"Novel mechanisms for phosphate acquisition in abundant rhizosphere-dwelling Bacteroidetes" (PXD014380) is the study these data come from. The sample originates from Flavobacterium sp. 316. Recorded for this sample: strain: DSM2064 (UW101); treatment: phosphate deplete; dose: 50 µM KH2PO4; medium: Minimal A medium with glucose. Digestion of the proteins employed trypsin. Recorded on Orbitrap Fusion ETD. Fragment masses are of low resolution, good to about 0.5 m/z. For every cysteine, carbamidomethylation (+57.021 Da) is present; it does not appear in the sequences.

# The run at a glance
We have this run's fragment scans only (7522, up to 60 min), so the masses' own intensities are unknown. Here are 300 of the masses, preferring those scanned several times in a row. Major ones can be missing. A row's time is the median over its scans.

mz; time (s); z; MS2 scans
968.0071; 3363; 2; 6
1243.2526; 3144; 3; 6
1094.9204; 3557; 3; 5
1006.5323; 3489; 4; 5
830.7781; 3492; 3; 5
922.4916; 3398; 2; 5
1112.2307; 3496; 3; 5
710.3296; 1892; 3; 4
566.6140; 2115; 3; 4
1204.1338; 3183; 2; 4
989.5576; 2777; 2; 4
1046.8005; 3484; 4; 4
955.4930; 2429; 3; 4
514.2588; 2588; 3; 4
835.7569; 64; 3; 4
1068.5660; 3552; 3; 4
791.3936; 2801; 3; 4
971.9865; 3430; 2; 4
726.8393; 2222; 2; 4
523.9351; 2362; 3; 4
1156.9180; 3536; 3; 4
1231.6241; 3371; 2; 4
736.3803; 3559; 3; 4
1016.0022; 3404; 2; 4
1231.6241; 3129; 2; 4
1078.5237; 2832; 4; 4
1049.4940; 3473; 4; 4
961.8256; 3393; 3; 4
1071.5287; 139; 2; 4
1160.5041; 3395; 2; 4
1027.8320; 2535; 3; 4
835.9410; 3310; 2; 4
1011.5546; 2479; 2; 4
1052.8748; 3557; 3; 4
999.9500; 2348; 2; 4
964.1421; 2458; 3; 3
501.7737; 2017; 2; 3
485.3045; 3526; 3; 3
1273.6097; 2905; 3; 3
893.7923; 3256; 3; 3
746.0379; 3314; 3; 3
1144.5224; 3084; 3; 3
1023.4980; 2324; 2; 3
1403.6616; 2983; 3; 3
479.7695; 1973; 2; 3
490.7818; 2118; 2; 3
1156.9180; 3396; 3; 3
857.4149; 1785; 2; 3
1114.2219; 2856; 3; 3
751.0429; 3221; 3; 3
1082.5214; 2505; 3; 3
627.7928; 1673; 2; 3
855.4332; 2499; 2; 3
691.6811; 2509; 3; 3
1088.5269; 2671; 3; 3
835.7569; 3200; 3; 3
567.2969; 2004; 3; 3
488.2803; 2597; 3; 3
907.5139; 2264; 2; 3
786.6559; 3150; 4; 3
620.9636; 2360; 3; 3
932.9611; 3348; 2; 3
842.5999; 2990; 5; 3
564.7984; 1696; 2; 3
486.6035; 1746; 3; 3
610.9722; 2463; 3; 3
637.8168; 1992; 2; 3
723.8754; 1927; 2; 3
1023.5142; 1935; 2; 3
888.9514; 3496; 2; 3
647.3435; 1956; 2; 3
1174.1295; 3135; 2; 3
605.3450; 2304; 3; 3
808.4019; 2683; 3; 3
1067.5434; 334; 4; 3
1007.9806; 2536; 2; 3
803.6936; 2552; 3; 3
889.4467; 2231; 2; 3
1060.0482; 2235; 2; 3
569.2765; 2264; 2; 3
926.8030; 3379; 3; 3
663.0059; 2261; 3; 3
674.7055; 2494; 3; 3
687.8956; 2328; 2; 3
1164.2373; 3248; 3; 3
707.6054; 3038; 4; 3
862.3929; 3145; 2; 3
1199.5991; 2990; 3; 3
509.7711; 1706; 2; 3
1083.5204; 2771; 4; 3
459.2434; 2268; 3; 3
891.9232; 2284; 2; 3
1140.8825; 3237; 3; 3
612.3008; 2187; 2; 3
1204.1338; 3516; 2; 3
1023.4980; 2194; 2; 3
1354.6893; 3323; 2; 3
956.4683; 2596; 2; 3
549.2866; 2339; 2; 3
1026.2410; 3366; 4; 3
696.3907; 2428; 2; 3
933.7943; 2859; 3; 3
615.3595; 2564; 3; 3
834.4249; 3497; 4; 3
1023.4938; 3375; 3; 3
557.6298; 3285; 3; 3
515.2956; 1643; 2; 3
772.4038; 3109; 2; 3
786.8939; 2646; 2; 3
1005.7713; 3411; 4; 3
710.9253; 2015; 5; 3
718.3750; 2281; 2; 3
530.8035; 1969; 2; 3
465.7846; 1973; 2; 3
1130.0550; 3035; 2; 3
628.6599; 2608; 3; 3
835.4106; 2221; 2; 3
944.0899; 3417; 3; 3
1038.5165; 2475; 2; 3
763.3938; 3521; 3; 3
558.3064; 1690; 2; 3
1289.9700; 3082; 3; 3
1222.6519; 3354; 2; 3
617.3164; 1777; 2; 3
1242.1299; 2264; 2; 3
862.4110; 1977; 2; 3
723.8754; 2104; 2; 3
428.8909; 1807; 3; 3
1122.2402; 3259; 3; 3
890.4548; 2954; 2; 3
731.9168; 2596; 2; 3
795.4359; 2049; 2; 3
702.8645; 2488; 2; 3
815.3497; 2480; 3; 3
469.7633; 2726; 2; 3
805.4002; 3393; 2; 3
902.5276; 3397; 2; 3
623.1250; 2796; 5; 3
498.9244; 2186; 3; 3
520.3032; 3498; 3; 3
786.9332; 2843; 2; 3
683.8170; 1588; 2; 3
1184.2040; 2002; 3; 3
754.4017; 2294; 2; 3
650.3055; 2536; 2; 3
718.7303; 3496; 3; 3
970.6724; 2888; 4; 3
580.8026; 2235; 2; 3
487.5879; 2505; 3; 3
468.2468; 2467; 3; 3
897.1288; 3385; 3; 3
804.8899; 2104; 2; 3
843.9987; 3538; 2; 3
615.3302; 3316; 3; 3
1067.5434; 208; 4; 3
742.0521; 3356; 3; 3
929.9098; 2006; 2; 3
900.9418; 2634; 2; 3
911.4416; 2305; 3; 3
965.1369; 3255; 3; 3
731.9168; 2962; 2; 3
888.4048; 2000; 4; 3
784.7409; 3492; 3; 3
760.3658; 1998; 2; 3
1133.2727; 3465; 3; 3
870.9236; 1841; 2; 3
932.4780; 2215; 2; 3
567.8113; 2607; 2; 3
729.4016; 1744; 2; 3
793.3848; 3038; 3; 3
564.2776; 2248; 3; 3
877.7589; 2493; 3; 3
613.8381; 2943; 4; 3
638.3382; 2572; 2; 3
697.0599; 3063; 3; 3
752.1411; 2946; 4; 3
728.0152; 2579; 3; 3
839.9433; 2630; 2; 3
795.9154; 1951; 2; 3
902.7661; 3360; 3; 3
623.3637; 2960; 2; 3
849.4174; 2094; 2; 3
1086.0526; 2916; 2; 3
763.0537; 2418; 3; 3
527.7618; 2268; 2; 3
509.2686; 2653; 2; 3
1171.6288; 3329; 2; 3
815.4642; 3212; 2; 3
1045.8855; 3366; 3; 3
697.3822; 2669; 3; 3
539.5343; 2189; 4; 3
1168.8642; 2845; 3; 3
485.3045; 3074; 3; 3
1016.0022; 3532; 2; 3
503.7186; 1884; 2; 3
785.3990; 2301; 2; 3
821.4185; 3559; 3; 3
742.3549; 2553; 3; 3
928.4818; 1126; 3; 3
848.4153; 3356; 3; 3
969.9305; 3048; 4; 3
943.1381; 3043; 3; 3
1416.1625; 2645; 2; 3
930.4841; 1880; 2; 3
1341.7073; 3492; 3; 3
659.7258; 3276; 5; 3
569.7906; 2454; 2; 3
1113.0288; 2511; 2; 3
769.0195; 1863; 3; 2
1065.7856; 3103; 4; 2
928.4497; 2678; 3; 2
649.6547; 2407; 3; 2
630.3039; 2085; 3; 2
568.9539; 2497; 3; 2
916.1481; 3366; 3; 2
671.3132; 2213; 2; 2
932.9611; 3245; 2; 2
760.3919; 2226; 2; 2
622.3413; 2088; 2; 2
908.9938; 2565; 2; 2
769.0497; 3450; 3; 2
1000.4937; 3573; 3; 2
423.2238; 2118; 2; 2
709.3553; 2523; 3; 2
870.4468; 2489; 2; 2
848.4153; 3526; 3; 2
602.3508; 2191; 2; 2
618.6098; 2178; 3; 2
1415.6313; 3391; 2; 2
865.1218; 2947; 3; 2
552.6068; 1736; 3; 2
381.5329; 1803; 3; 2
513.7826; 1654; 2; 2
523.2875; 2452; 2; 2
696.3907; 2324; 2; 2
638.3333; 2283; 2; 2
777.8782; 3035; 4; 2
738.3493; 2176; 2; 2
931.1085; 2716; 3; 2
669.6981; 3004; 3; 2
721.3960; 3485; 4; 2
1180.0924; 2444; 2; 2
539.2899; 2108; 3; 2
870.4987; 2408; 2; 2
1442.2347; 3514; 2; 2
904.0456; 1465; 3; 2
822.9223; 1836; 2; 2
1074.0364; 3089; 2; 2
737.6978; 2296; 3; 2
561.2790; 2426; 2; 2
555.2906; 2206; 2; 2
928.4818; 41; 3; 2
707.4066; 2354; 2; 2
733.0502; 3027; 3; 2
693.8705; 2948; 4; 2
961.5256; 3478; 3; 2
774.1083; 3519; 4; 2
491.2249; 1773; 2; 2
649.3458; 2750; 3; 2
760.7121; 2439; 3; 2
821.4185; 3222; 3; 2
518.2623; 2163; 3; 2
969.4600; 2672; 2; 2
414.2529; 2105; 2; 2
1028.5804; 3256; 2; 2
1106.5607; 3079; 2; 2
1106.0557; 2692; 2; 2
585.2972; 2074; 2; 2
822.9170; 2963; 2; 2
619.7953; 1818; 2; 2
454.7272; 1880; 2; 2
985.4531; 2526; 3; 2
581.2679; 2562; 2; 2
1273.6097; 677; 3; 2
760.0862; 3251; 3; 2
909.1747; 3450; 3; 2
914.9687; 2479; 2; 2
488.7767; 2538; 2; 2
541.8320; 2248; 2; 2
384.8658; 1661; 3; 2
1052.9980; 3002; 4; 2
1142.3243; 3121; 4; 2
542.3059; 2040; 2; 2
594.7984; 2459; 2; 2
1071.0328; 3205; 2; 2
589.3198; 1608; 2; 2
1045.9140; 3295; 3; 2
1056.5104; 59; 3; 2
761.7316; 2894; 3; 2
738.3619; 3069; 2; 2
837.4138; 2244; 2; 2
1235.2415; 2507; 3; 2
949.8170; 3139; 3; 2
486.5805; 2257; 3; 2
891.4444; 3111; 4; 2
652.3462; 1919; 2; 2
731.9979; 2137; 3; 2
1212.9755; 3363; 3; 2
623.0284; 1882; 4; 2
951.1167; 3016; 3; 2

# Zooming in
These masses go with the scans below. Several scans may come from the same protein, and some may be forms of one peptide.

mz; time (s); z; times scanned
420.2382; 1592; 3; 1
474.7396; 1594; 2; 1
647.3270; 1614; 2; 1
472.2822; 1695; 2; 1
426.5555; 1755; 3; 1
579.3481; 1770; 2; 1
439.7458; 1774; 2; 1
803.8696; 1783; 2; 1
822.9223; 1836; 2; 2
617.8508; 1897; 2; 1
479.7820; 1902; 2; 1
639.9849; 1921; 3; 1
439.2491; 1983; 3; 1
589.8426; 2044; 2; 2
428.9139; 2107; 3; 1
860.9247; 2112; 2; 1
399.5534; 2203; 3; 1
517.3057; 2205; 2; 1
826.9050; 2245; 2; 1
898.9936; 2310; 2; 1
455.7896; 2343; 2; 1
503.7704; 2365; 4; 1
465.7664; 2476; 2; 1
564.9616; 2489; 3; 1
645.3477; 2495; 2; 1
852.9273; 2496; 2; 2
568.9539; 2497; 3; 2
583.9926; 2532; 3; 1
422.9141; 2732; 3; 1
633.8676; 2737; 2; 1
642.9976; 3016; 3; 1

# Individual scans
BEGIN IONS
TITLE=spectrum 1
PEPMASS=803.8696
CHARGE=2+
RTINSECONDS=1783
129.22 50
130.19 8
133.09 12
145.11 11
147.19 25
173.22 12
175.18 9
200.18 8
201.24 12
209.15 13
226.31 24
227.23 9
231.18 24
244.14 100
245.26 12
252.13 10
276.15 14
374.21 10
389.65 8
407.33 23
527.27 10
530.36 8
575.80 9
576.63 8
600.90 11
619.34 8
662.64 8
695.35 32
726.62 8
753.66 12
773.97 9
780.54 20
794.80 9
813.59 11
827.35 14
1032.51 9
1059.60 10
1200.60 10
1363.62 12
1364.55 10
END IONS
Fragment assignments:
y1 +K	147.19
y2 +P	244.14
y3 +Y	407.33
y6 +PEF	780.54
y12++	753.66
b2 +TA	173.22
b7	827.35
b9++ +PE	527.27
b10 +F	1200.60
b10++	600.90
b11 +Y	1363.62
y1-H2O	129.22
y2-H2O	226.31
b6-H2O	695.35
a2	145.11
precursor-H2O++	794.80
b11 M+1	1364.55
Suggested sequence: TACDKHNPEFYPK (prob. 99%)

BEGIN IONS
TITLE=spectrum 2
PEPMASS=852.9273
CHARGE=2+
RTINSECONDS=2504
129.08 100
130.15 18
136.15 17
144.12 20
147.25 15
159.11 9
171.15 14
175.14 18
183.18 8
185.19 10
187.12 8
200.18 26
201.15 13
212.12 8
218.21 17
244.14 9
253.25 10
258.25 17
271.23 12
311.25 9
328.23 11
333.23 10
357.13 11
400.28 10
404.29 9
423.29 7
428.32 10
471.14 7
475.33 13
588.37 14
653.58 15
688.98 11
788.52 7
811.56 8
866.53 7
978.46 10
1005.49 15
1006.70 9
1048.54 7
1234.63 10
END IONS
Fragment assignments:
y1 +K	147.25
y2 +A	218.21
y3 +D	333.23
y4 +A	404.29
y5 +A	475.33
y6 +L	588.37
y10	1048.54
y12 +AD	1234.63
y13++ +A	653.58
b2 +AK	200.18
b3 +A	271.23
b4 +E	400.28
b5 +A	471.14
y1-H2O	129.08
b2-NH3	183.18
b3-H2O	253.25
Suggested sequence: AKAEAADMQ[+0.9840]SILAADAK (prob. 95%)

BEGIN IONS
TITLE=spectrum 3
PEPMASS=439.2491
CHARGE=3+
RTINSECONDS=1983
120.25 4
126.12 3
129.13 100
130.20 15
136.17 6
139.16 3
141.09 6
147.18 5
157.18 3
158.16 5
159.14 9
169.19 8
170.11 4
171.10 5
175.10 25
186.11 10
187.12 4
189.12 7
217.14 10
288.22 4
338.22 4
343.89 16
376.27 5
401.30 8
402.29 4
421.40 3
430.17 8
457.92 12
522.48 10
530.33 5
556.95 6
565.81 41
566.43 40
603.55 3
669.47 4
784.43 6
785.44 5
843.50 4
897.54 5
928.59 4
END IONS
Fragment assignments:
y1 +R	175.10
y2 +L	288.22
y3 +L	401.30
y4 +E	530.33
y5++ +R	343.89
y7++ +ID	457.92
y8++ +E	522.48
y9++ +S	565.81
b2 +GK	186.11
y1-H2O	157.18
y6-NH3	784.43
b2-NH3	169.19
Suggested sequence: GKSEIDRELLR (prob. 99%)

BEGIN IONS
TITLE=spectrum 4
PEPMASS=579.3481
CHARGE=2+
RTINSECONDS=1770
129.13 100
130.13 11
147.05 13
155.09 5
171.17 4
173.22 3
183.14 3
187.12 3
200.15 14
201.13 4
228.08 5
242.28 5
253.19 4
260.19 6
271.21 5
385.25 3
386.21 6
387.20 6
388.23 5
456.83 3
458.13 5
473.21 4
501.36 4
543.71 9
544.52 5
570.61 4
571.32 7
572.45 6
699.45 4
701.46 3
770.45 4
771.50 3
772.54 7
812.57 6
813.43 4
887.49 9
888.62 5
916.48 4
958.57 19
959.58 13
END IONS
Fragment assignments:
y1 +K	147.05
y2 +I	260.19
y4 +LK	501.36
y6 +EA	701.46
y7 +A	772.54
y8 +D	887.49
y9 +A	958.57
y10++ +K	543.71
b2 +AK	200.15
b3 +A	271.21
b4 +D	386.21
b8	770.45
y1-H2O	129.13
y2-H2O	242.28
b2-NH3	183.14
b3-H2O	253.19
y8 M+1	888.62
y9 M+1	959.58
Suggested sequence: AKADAEALKIK (prob. 99%)

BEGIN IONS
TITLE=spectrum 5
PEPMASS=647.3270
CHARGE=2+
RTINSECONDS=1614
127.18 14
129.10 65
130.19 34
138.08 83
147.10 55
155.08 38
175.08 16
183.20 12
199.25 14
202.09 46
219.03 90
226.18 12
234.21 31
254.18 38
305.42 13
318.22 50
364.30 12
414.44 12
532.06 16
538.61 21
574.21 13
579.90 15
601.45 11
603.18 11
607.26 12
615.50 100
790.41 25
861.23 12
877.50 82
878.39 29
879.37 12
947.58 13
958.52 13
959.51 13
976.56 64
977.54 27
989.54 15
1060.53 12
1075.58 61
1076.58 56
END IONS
Fragment assignments:
y1 +K	147.10
y2 +S	234.21
y3 +A	305.42
y7	790.41
y8 +S	877.50
y9 +V	976.56
y10 +V	1075.58
y10++	538.61
b2 +AM[+15.9949]	219.03
b3 +V	318.22
b9	989.54
b10 +A	1060.53
y1-H2O	129.10
y9-H2O	958.52
y9-NH3	959.51
y8 M+1	878.39
y9 M+1	977.54
Suggested sequence: AM[+15.9949]VVSAREEASK (prob. 99%)

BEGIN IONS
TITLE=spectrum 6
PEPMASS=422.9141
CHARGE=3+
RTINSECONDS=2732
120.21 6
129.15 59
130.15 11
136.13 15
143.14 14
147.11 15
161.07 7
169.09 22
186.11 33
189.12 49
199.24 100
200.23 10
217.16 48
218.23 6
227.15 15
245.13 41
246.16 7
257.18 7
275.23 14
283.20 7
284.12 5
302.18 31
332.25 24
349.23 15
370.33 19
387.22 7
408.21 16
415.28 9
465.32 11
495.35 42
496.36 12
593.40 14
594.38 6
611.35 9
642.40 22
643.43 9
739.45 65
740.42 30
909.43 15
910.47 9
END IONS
Fragment assignments:
y1 +K	147.11
y2 +K	275.23
y3 +G	332.25
y4 +Y	495.35
y5 +F	642.40
y6 +P	739.45
y6++	370.33
y8 +GL	909.43
b2 +LI	227.15
b4 +MG	415.28
y1-H2O	129.15
y2-H2O	257.18
a2	199.24
immonium F	120.21
immonium Y	136.13
y4 M+1	496.36
y5 M+1	643.43
y6 M+1	740.42
y8 M+1	910.47
Suggested sequence: LIMGLPFYGKK (prob. 99%)

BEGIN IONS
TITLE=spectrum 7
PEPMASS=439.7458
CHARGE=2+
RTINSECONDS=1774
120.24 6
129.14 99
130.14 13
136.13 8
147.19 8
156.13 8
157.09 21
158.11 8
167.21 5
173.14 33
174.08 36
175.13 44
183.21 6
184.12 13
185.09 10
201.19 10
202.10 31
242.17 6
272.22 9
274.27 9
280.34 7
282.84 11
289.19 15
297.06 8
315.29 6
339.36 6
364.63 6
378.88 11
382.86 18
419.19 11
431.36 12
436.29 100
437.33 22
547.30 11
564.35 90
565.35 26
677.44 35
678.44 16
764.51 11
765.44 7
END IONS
Fragment assignments:
y1 +R	175.13
y2 +N	289.19
y3 +F	436.29
y4 +K	564.35
y4++	282.84
y5 +L	677.44
y5++	339.36
y6 +S	764.51
y6++	382.86
b2 +NS	202.10
b3 +L	315.29
y1-H2O	157.09
y2-NH3	272.22
y3-NH3	419.19
y4-NH3	547.30
b2-H2O	184.12
a2	174.08
immonium F	120.24
y3 M+1	437.33
y4 M+1	565.35
y5 M+1	678.44
y6 M+1	765.44
Suggested sequence: NSLKFNR (prob. 99%)

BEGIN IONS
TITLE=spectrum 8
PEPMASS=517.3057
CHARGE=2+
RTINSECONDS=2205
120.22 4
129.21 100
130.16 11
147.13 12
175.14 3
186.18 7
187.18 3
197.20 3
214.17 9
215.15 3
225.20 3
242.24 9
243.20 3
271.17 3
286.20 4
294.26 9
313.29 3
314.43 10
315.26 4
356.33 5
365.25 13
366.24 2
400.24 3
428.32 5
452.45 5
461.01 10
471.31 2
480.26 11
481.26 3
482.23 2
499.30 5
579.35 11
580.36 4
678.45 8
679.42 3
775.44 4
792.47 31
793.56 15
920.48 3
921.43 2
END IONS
Fragment assignments:
y1 +K	147.13
y2 +F	294.26
y3 +A	365.25
y4 +D	480.26
y5 +V	579.35
y6 +V	678.45
y7 +N	792.47
y8 +K	920.48
y8++	461.01
b2 +LK	242.24
b3 +N	356.33
y1-H2O	129.21
y7-NH3	775.44
b2-NH3	225.20
a2	214.17
immonium F	120.22
y3 M+1	366.24
y4 M+1	481.26
y5 M+1	580.36
y6 M+1	679.42
y7 M+1	793.56
y8 M+1	921.43
Suggested sequence: LKNVVDAFK (prob. 99%)

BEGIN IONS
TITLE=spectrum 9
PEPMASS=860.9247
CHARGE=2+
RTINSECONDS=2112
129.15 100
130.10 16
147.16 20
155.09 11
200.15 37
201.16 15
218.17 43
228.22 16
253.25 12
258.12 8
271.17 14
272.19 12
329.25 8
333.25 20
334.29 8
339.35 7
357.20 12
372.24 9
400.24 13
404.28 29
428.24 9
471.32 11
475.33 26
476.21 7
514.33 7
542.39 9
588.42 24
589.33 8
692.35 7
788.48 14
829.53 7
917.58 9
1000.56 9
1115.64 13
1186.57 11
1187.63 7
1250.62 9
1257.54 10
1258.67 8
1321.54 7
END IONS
Against scan 2, the neutral mass is about 15.99 Da heavier. Shared peaks include scan 2's b4, b5, y1, y2, y3, y4, y5 and y6. Shifted by that mass: scan 2's y12 to 1250.62.
Fragment assignments:
y1 +K	147.16
y2 +A	218.17
y3 +D	333.25
y4 +A	404.28
y5 +A	475.33
y6 +L	588.42
y8 +SI	788.48
y9 +Q[+0.9840]	917.58
y12 +ADM[+15.9949]	1250.62
y13 +A	1321.54
b2 +AK	200.15
b3 +A	271.17
b4 +E	400.24
b5 +A	471.32
b6 +A	542.39
y1-H2O	129.15
b3-H2O	253.25
b11-H2O	1115.64
a4	372.24
a6	514.33
y5 M+1	476.21
y6 M+1	589.33
Suggested sequence: AKAEAADM[+15.9949]Q[+0.9840]SILAADAK (prob. 98%)

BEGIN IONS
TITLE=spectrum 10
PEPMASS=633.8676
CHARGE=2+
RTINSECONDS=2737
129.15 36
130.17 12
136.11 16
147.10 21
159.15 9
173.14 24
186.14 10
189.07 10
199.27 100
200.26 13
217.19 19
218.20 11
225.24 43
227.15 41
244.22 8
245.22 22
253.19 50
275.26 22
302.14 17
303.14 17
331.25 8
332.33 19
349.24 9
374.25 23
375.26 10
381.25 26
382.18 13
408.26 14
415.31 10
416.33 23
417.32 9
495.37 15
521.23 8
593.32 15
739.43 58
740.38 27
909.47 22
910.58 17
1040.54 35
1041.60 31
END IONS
The same neutral mass as scan 6, at another charge and at about the same time. The peaks in common include scan 6's b2, b4, y1, y2, y3, y4, y6 and y8.
Fragment assignments:
y1 +K	147.10
y2 +K	275.26
y3 +G	332.33
y4 +Y	495.37
y6 +PF	739.43
y8 +GL	909.47
y9 +M	1040.54
b2 +LI	227.15
b4 +MG	415.31
y1-H2O	129.15
a2	199.27
immonium Y	136.11
y6 M+1	740.38
Suggested sequence: LIMGLPFYGKK (prob. 99%)

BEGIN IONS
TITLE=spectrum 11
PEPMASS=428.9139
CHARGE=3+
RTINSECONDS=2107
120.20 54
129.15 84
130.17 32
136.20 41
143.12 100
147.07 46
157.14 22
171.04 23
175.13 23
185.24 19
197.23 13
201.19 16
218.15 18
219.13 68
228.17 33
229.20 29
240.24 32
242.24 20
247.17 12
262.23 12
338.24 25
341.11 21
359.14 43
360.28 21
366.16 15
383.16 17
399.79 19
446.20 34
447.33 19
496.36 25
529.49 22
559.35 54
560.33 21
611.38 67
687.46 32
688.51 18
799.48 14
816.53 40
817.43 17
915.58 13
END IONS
Fragment assignments:
y1 +K	147.07
y2 +A	218.15
y4 +NN	446.20
y5 +L	559.35
y6 +K	687.46
y7 +E	816.53
y8 +V	915.58
y10++ +AA	529.49
b3 +GGI	228.17
y1-H2O	129.15
y2-NH3	201.19
y7-NH3	799.48
y7-H2O++	399.79
y5 M+1	560.33
y6 M+1	688.51
y7 M+1	817.43
Suggested sequence: GGIAAVEKLNNAK (prob. 99%)

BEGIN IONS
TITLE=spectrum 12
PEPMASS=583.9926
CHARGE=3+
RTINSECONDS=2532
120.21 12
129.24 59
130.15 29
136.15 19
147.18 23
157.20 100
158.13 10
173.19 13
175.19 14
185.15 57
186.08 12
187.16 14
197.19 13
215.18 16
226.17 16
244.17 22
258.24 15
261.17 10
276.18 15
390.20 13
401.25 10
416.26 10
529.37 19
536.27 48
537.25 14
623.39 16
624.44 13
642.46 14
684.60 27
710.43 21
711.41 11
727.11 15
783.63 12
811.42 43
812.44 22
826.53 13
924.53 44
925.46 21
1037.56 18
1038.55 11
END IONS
Fragment assignments:
y1 +K	147.18
y2 +E	276.18
y4 +PY	536.27
y5 +S	623.39
y6 +S	710.43
y7 +T	811.42
y8 +I	924.53
y9 +I	1037.56
y13++	727.11
y14++ +L	783.63
b2 +AL	185.15
b8	826.53
y1-H2O	129.24
y2-H2O	258.24
a2	157.20
immonium Y	136.15
y4 M+1	537.25
y6 M+1	711.41
y7 M+1	812.44
y8 M+1	925.46
y9 M+1	1038.55
Suggested sequence: ALLTADKIITSSPYEK (prob. 99%)

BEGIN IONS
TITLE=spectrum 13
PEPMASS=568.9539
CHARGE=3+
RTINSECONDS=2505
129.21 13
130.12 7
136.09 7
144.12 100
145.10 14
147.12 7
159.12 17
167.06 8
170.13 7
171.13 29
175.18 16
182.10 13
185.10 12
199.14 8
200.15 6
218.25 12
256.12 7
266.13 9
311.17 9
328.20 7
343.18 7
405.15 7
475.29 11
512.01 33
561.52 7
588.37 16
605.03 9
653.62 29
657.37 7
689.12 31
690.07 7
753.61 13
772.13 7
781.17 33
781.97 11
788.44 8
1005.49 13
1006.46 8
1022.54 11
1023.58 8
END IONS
Same neutral mass as scan 2, at another charge and at about the same time. The peaks in common include scan 2's y1, y2, y5, y6 and y13++.
Fragment assignments:
y1 +K	147.12
y2 +A	218.25
y3++ +D	167.06
y5 +AA	475.29
y6 +L	588.37
y13++	653.62
y15++ +AE	753.61
b3++ +AKA	136.09
b7	657.37
y1-H2O	129.21
b2-H2O	182.10
y8 or b8	788.44
Suggested sequence: AKAEAADMQ[+0.9840]SILAADAK (prob. 90%)

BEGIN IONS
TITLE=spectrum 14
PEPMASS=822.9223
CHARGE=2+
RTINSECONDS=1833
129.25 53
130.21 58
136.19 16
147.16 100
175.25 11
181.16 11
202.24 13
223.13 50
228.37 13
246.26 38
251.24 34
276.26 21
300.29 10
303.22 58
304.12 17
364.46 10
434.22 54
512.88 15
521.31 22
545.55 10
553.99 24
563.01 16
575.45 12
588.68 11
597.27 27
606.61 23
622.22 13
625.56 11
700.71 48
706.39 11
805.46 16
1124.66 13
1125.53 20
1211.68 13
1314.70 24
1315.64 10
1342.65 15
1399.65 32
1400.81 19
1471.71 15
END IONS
Fragment assignments:
y1 +K	147.16
y2 +V	246.26
y3 +G	303.22
y4 +M	434.22
y5 +S	521.31
y6 +T	622.22
y11	1125.53
b2 +HI	251.24
b6	706.39
b10	1124.66
b10++	563.01
b11 +S	1211.68
b11++	606.61
b12 +M	1342.65
b13 +G	1399.65
b13++	700.71
y1-H2O	129.25
a2	223.13
a12	1314.70
b13 M+1	1400.81
Suggested sequence: HIIRGEDTTTSMGVK (prob. 99%)

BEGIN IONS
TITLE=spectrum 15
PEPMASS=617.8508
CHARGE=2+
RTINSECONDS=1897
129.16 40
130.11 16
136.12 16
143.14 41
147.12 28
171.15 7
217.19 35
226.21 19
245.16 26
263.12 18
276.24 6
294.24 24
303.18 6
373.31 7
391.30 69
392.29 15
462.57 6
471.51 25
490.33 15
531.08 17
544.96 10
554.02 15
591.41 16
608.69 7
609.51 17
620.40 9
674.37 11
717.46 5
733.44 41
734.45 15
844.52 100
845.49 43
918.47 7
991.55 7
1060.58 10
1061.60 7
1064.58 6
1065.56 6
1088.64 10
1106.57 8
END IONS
Fragment assignments:
y1 +K	147.12
y2 +F	294.24
y3 +P	391.30
y8	1064.58
b2 +GI	171.15
b4 +YR	490.33
b7 +EPK	844.52
b8++ +P	471.51
b9 +F	1088.64
b9++	544.96
y1-H2O	129.16
y2-H2O	276.24
a2	143.14
a5	591.41
immonium Y	136.12
y3 M+1	392.29
b7 M+1	845.49
Suggested sequence: GIYREPKPFK (prob. 99%)

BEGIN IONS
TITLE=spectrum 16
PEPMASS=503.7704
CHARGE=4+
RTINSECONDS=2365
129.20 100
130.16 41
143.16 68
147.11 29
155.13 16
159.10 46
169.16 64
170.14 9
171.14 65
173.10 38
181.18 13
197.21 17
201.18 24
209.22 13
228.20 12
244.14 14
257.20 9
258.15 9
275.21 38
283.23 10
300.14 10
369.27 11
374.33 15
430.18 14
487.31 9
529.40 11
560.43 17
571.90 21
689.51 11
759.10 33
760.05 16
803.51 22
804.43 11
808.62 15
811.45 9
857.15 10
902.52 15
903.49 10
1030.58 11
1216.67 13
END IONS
Fragment assignments:
y1 +K	147.11
y2 +K	275.21
y3 +V	374.33
y4 +W	560.43
y5 +E	689.51
y6 +N	803.51
y7 +V	902.52
y8 +Q	1030.58
y9 +W	1216.67
y11+++ +DK	487.31
y12++ +G	759.10
y13++ +V	808.62
y14++ +P	857.15
y14+++	571.90
b2 +VA	171.14
b3 +E	300.14
y1-H2O	129.20
y2-H2O	257.20
a2	143.16
a4	369.27
immonium W	159.10
y6 M+1	804.43
y7 M+1	903.49
Suggested sequence: VAEPVGDKWQVNEWVKK (prob. 99%)

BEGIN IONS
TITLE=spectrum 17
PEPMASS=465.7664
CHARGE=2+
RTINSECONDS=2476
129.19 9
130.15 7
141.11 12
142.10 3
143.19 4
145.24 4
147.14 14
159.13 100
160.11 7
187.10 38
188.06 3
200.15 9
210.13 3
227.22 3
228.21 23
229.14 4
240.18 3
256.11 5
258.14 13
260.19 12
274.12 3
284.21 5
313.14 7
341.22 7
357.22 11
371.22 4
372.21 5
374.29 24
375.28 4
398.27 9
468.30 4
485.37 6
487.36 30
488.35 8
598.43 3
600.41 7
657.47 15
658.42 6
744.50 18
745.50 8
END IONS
Fragment assignments:
y1 +K	147.14
y2 +I	260.19
y3 +N	374.29
y4 +I	487.36
y5 +I	600.41
y6 +G	657.47
y7 +S	744.50
b2 +DA	187.10
b3 +S	274.12
y1-H2O	129.19
y3-NH3	357.22
b3-H2O	256.11
b4-H2O	313.14
a2	159.13
y3 M+1	375.28
y4 M+1	488.35
y6 M+1	658.42
y7 M+1	745.50
Suggested sequence: DASGIINIK (prob. 99%)

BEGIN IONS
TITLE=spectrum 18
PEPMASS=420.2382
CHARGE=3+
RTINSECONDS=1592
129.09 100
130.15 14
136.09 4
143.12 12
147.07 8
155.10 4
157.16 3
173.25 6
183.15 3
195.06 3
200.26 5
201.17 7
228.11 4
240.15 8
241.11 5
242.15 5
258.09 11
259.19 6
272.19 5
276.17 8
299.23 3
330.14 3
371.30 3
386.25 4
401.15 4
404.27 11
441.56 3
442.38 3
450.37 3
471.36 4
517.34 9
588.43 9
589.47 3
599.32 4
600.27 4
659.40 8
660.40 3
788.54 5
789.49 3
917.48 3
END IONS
Fragment assignments:
y1 +K	147.07
y2 +E	276.17
y3 +K	404.27
y4 +L	517.34
y5 +A	588.43
y6 +A	659.40
y7 +E	788.54
y8 +E	917.48
b2 +AK	200.26
b3++ +A	136.09
b5 +AE	471.36
b6 +E	600.27
y1-H2O	129.09
b2-NH3	183.15
y2-H2O or y7-NH3+++	258.09
y5 M+1	589.47
y6 M+1	660.40
y7 M+1	789.49
Suggested sequence: AKAAEEAALKEK (prob. 99%)

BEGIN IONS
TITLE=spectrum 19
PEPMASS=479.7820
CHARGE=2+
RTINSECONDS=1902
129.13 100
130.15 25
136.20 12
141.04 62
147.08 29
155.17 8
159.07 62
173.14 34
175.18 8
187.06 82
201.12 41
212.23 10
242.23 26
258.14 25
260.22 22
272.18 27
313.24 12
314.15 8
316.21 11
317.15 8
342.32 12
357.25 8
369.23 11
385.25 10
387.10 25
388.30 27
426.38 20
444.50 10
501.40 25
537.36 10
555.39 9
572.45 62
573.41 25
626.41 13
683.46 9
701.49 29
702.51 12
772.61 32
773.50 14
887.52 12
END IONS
Against scan 4, the neutral mass is about 199.13 Da lighter. Shared peaks include scan 4's y1, y2, y4, y6, y7 and y8. Shifted by that mass, divided by the ion's charge: scan 4's b4 to 187.06 (b2 here), y10++ to 444.50 (y8++ here).
Fragment assignments:
y1 +K	147.08
y2 +I	260.22
y3 +K	388.30
y4 +L	501.40
y5 +A	572.45
y6 +E	701.49
y7 +A	772.61
y8 +D	887.52
y8++	444.50
b2 +AD	187.06
b3 +A	258.14
b4 +E	387.10
y1-H2O	129.13
y2-H2O	242.23
y5-NH3	555.39
y6-H2O	683.46
b4-H2O	369.23
a2	159.07
y5 M+1	573.41
y6 M+1	702.51
y7 M+1	773.50
Suggested sequence: ADAEALKIK (prob. 99%)

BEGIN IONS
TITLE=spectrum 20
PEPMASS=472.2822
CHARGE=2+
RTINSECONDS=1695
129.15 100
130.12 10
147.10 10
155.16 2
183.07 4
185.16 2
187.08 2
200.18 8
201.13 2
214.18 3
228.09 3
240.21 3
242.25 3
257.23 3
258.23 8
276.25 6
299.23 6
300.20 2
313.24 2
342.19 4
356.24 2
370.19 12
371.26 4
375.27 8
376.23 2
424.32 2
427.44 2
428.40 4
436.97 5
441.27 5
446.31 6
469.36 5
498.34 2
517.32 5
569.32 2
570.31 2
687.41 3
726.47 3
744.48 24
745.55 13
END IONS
Fragment assignments:
y1 +K	147.10
y7	744.48
b2 +QA	200.18
b4 +KL	441.27
y1-H2O	129.15
b2-NH3	183.07
b4-NH3	424.32
y7 M+1	745.55
Suggested sequence: QAKLAAE[+14.0157]AK (prob. 65%); QAK[+14.0157]LAAEAK (prob. 15%); AQNIIKEK (prob. 10%)

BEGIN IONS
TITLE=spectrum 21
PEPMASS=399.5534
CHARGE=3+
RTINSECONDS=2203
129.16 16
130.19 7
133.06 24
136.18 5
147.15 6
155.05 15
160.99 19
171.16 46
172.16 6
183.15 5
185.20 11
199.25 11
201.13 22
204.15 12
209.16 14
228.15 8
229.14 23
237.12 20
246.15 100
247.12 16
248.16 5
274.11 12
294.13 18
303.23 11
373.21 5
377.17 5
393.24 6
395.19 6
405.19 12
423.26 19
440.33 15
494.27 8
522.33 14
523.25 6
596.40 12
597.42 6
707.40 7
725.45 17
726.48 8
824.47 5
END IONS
Fragment assignments:
y1 +K	147.15
y2 +G	204.15
y3 +V	303.23
y4 +H	440.33
y6 +GV	596.40
y7 +E	725.45
y8 +V	824.47
b2 +CI	274.11
b3 +V	373.21
y1-H2O	129.16
y4-NH3	423.26
y5-NH3	522.33
y7-H2O	707.40
a1	133.06
a2	246.15
y5-NH3 M+1	523.25
y6 M+1	597.42
y7 M+1	726.48
Suggested sequence: CIVVEGVHVGK (prob. 99%)

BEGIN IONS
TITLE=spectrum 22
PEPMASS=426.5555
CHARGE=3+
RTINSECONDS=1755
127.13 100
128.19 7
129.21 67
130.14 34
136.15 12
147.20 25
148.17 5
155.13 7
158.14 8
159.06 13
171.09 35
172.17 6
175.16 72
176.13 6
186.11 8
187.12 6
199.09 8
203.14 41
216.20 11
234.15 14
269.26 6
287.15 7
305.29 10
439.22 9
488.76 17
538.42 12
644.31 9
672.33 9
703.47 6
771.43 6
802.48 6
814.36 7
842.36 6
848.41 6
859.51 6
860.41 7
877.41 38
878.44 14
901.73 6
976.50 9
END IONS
Compared with scan 5, the neutral mass is about 15.99 Da lighter. Recurring here: that scan's y1, y2, y3, y8, y9 and y10++. Shifted by that mass: scan 5's b2 to 203.14.
Fragment assignments:
y1 +K	147.20
y2 +S	234.15
y3 +A	305.29
y8	877.41
y8++	439.22
y9 +V	976.50
y9++	488.76
y10++ +V	538.42
b2 +AM	203.14
y1-H2O	129.21
y2-H2O	216.20
y3-H2O	287.15
y8-H2O	859.51
y8-NH3	860.41
b2-NH3	186.11
a2	175.16
y8 M+1	878.44
Suggested sequence: AMVVSAREEASK (prob. 99%)

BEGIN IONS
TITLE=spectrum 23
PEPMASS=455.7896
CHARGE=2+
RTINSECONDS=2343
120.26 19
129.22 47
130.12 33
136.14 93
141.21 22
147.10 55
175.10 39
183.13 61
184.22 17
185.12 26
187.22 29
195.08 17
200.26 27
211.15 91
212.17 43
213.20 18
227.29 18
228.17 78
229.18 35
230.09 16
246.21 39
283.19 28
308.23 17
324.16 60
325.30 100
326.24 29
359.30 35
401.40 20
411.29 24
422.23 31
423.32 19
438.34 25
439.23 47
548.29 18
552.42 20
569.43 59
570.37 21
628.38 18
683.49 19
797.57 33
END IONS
Fragment assignments:
y1 +K	147.10
y2 +V	246.21
y3 +I	359.30
y5 +PL	569.43
y6 +N	683.49
y7 +N	797.57
b2 +IN	228.17
b4 +NP	439.23
y1-H2O	129.22
b2-NH3	211.15
b3-H2O	324.16
a2	200.26
a4	411.29
b5 or y5-NH3	552.42
y5 M+1	570.37
Suggested sequence: INNPLIVK (prob. 99%)

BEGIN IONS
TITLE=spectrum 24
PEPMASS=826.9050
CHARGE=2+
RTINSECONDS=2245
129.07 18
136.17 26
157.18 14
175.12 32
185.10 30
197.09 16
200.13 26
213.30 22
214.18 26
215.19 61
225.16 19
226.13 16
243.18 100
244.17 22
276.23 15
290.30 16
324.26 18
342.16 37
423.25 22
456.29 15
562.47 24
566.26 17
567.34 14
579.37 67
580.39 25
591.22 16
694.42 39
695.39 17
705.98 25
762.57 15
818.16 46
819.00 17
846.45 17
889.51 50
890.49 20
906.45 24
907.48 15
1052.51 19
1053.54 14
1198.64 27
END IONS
Fragment assignments: none made
Suggested sequence: no confident match

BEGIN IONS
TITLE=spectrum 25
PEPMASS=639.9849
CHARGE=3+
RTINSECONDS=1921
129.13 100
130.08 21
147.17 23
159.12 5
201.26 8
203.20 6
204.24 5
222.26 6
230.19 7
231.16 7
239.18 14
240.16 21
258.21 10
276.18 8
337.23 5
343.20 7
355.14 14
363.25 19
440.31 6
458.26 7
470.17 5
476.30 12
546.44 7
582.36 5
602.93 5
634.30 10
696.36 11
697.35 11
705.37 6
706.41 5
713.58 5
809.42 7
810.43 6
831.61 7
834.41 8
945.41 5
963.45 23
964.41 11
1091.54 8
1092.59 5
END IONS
Fragment assignments:
y1 +K	147.17
y2 +E	276.18
y3 +S	363.25
y4 +L	476.30
y6 +ND	705.37
y7 +E	834.41
y8 +E	963.45
y9 +K	1091.54
y9++	546.44
y10++ +L	602.93
y14++	831.61
y2-H2O	258.21
y4-H2O	458.26
y8-H2O	945.41
b2-H2O	239.18
b2-NH3	240.16
b3-NH3	355.14
b5-NH3	582.36
b6-H2O	696.36
b7-H2O	809.42
y1-H2O or b2++	129.13
precursor-H2O+++	634.30
y8 M+1	964.41
y9 M+1	1092.59
Suggested sequence: QKDLNDLKEENDLSEK (prob. 99%)

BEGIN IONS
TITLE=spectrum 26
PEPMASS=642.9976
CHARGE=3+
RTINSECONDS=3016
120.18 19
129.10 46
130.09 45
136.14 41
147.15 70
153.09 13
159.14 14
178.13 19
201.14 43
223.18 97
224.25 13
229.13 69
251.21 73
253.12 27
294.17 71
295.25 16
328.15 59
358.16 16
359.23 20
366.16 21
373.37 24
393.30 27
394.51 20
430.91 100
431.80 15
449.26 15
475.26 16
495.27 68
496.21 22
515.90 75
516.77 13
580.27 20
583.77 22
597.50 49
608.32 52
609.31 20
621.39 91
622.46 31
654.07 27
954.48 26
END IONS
Fragment assignments:
y1 +K	147.15
y2 +F	294.17
y3 +V	393.30
y5 +PM	621.39
y7++ +YI	449.26
y8 +G	954.48
b2 +HI	251.21
b4 +ED	495.27
b5 +L	608.32
b6++ +H	373.37
b7++ +D	430.91
b9++ +LG	515.90
b10++ +Y	597.50
b11++ +I	654.07
y1-H2O	129.10
a2	223.18
immonium F	120.18
immonium Y	136.14
b4 M+1	496.21
b5 M+1	609.31
y5 M+1	622.46
Suggested sequence: HIEDLHDLGYIPMVFK (prob. 99%)

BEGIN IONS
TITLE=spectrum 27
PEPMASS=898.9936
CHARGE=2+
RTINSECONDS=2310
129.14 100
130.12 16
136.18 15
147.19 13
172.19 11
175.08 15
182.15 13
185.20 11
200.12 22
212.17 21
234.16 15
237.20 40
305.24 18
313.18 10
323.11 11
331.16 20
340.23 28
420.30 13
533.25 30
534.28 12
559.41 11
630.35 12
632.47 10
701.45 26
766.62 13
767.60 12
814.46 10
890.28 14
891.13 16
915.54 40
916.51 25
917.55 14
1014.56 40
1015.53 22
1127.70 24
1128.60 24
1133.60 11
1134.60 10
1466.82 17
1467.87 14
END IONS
Fragment assignments:
y1 +R	175.08
y5	559.41
y6 +A	630.35
y7 +A	701.45
y8 +I	814.46
y9 +T	915.54
y10 +V	1014.56
y11 +L	1127.70
y14 +PNK	1466.82
b2 +QA	200.12
b3 +M	331.16
b2-H2O	182.15
b3-H2O	313.18
a2	172.19
precursor-H2O++	890.28
y9 M+1	916.51
y10 M+1	1015.53
y14 M+1	1467.87
Suggested sequence: QAMPNKLVTIAAGNNVR (prob. 99%)

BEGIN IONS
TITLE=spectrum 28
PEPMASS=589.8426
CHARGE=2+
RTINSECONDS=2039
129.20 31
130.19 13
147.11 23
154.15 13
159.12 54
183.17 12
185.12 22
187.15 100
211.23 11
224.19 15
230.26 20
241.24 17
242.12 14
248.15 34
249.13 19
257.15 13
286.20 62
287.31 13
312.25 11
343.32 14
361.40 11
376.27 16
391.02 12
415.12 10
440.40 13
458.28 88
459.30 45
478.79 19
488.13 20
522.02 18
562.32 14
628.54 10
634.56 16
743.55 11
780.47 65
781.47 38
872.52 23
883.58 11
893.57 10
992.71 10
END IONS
Fragment assignments:
y1 +K	147.11
y3 +TK	376.27
y7	780.47
y7++	391.02
y8 +I	893.57
y9 +V	992.71
b2 +SV	187.15
b3 +V	286.20
y1-H2O	129.20
y2-H2O	257.15
a2	159.12
y7 M+1	781.47
Suggested sequence: SVVIPGSYTKK (prob. 99%)

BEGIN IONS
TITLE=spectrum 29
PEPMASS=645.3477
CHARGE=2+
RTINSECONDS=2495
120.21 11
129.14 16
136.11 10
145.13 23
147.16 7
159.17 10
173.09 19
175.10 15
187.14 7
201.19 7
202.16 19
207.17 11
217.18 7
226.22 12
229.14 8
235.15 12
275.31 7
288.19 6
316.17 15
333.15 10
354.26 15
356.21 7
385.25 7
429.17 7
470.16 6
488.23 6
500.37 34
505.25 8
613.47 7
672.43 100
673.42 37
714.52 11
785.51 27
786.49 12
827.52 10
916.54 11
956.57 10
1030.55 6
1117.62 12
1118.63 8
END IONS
Fragment assignments:
y2 +VR[+14.0157]	288.19
y6	672.43
y7 +L	785.51
y8 +M	916.54
y9 +N	1030.55
y10 +S	1117.62
b2 +TA	173.09
b5 +SNM	505.25
b4-H2O	356.21
b5-NH3	488.23
a2	145.13
y6 M+1	673.42
y7 M+1	786.49
y10 M+1	1118.63
Suggested sequence: TASNMLPSTVVR[+14.0157] (prob. 40%); something else (prob. 60%)

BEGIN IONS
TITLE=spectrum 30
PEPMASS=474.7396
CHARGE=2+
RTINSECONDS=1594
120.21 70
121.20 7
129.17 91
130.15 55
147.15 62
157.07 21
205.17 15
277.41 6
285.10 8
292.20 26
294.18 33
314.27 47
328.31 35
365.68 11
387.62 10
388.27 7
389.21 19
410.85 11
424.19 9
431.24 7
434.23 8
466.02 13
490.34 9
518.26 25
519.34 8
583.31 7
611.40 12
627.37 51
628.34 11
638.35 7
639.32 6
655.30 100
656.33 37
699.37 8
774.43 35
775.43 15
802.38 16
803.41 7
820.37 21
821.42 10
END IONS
Fragment assignments:
y1 +K	147.15
y2 +F	294.18
y3 +H	431.24
y6++ +MRE	424.19
b3 +TMR	389.21
b4 +E	518.26
b5 +H	655.30
b5++	328.31
b6 +F	802.38
y1-H2O	129.17
y5-NH3	699.37
b5-NH3	638.35
a2	205.17
precursor-H2O++	466.02
immonium F	120.21
b4 M+1	519.34
b5 M+1	656.33
b6 M+1	803.41
Suggested sequence: TMREHFK (prob. 99%)

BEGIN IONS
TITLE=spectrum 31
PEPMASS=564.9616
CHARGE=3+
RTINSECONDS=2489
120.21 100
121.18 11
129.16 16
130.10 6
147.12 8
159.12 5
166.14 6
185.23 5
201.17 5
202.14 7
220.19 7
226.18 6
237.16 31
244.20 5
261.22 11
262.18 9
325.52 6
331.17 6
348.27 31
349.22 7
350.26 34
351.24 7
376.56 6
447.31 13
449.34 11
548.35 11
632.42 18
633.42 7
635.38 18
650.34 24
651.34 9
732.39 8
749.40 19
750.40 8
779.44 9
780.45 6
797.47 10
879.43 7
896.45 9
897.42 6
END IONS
Fragment assignments:
y1 +K	147.12
y2 +N	261.22
y3 +S	348.27
y4 +V	447.31
y5 +T	548.35
y6 +S	635.38
y7 +N	749.40
y8 +F	896.45
b2 +VH	237.16
b3 +I	350.26
b4 +V	449.34
b6 +NS	650.34
y1-H2O	129.16
y2-NH3	244.20
y3-NH3	331.17
y7-NH3	732.39
y8-NH3	879.43
b6-H2O	632.42
b7-H2O	779.44
b7 or y14++	797.47
immonium F	120.21
b3 M+1	351.24
b6 M+1	651.34
y7 M+1	750.40
y8 M+1	897.42
Suggested sequence: VHIVNSFFNSTVSNK (prob. 99%)

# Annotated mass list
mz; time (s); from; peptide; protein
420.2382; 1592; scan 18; AKAAEEAALKEK; Protein involved in gliding motility SprD (A0ABY0LC92)
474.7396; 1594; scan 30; TMREHFK; xylA
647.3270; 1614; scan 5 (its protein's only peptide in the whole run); AM[+15.9949]VVSAREEASK; Glutathione hydrolase proenzyme (A0ABY0M546) (rests on one peptide)
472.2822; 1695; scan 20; QAKLAAE[+14.0157]AK (uncertain); Protein involved in gliding motility SprD (A0ABY0LC92), if the peptide is right
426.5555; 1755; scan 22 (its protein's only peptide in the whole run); AMVVSAREEASK; Glutathione hydrolase proenzyme (A0ABY0M546) (rests on one peptide)
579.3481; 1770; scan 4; AKADAEALKIK; Protein involved in gliding motility SprD (A0ABY0LC92)
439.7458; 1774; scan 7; NSLKFNR; Protein involved in gliding motility SprD (A0ABY0LC92)
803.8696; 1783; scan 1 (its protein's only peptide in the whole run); TACDKHNPEFYPK; coproporphyrinogen oxidase (A0A444VWN2) (rests on one peptide)
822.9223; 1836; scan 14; HIIRGEDTTTSMGVK; Beta-ketoacyl-[acyl-carrier-protein] synthase III (A0AAC9GIB4)
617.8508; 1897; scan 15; GIYREPKPFK; a variant or close relative of Protein involved in gliding motility SprD (A0ABY0LC92)
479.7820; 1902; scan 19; ADAEALKIK; Protein involved in gliding motility SprD (A0ABY0LC92)
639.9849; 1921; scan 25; QKDLNDLKEENDLSEK; Protein involved in gliding motility SprD (A0ABY0LC92)
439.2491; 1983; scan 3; GKSEIDRELLR; pfkA
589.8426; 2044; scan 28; SVVIPGSYTKK; dapD
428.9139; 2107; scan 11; GGIAAVEKLNNAK; serC
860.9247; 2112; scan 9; AKAEAADM[+15.9949]Q[+0.9840]SILAADAK; Protein involved in gliding motility SprD (A0ABY0LC92)
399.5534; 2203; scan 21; CIVVEGVHVGK; dapD
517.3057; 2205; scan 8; LKNVVDAFK; chitinase (A0A444W5N3)
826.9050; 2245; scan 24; unknown; -
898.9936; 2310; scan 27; QAMPNKLVTIAAGNNVR; chitinase (A0A444W5N3)
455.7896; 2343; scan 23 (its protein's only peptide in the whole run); INNPLIVK; DUF4861 domain-containing protein (A0ABY0M1T7) (rests on one peptide)
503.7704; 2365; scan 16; VAEPVGDKWQVNEWVKK; dapD
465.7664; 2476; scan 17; DASGIINIK; Pectate lyase (A0ABY0LHB7)
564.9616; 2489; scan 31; VHIVNSFFNSTVSNK; Pectate lyase (A0ABY0LHB7)
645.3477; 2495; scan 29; TASNMLPSTVVR[+14.0157] (only a guess); dapA, if the peptide is right
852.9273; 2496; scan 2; AKAEAADMQ[+0.9840]SILAADAK; Protein involved in gliding motility SprD (A0ABY0LC92)
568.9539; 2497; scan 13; AKAEAADMQ[+0.9840]SILAADAK; Protein involved in gliding motility SprD (A0ABY0LC92)
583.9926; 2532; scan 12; ALLTADKIITSSPYEK; xylA
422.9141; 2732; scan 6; LIMGLPFYGKK; chitinase (A0A444W5N3)
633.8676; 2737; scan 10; LIMGLPFYGKK; chitinase (A0A444W5N3)
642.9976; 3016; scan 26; HIEDLHDLGYIPMVFK; Nicotinamide phosphoribosyltransferase (A0AAC9GJ76)

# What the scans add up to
- Scans 2, 4, 7, 9, 13, 15, 18, 19 and 25: 7 peptides of Protein involved in gliding motility SprD (SAMN02927916_0929, A0ABY0LC92, Flavobacterium anhuiense) or of its close relatives. Scan 20 may belong here too.
- Scans 6, 8, 10 and 27: 3 peptides of chitinase (NU08_0560, A0A444W5N3, Flavobacterium anhuiense). These scans cover residues 202-218, 304-314 and 1289-1297 of its 1578 residues.
- Scans 12 and 30: 2 peptides of Xylose isomerase (xylA, A0A444VT62, Flavobacterium anhuiense). These scans cover residues 42-48 and 371-386 of its 441 residues.
- Scans 16, 21 and 28: 3 peptides of 2,3,4,5-tetrahydropyridine-2,6-dicarboxylate N-succinyltransferase (dapD, A0AAC9D0A7, Flavobacterium anhuiense). These scans cover residues 41-57, 178-188 and 223-233 of its 271 residues.
- Scans 17 and 31: 2 peptides of Pectate lyase (SAMN02927916_1365, A0ABY0LHB7, Flavobacterium anhuiense). These scans cover residues 136-144 and 270-284 of its 372 residues.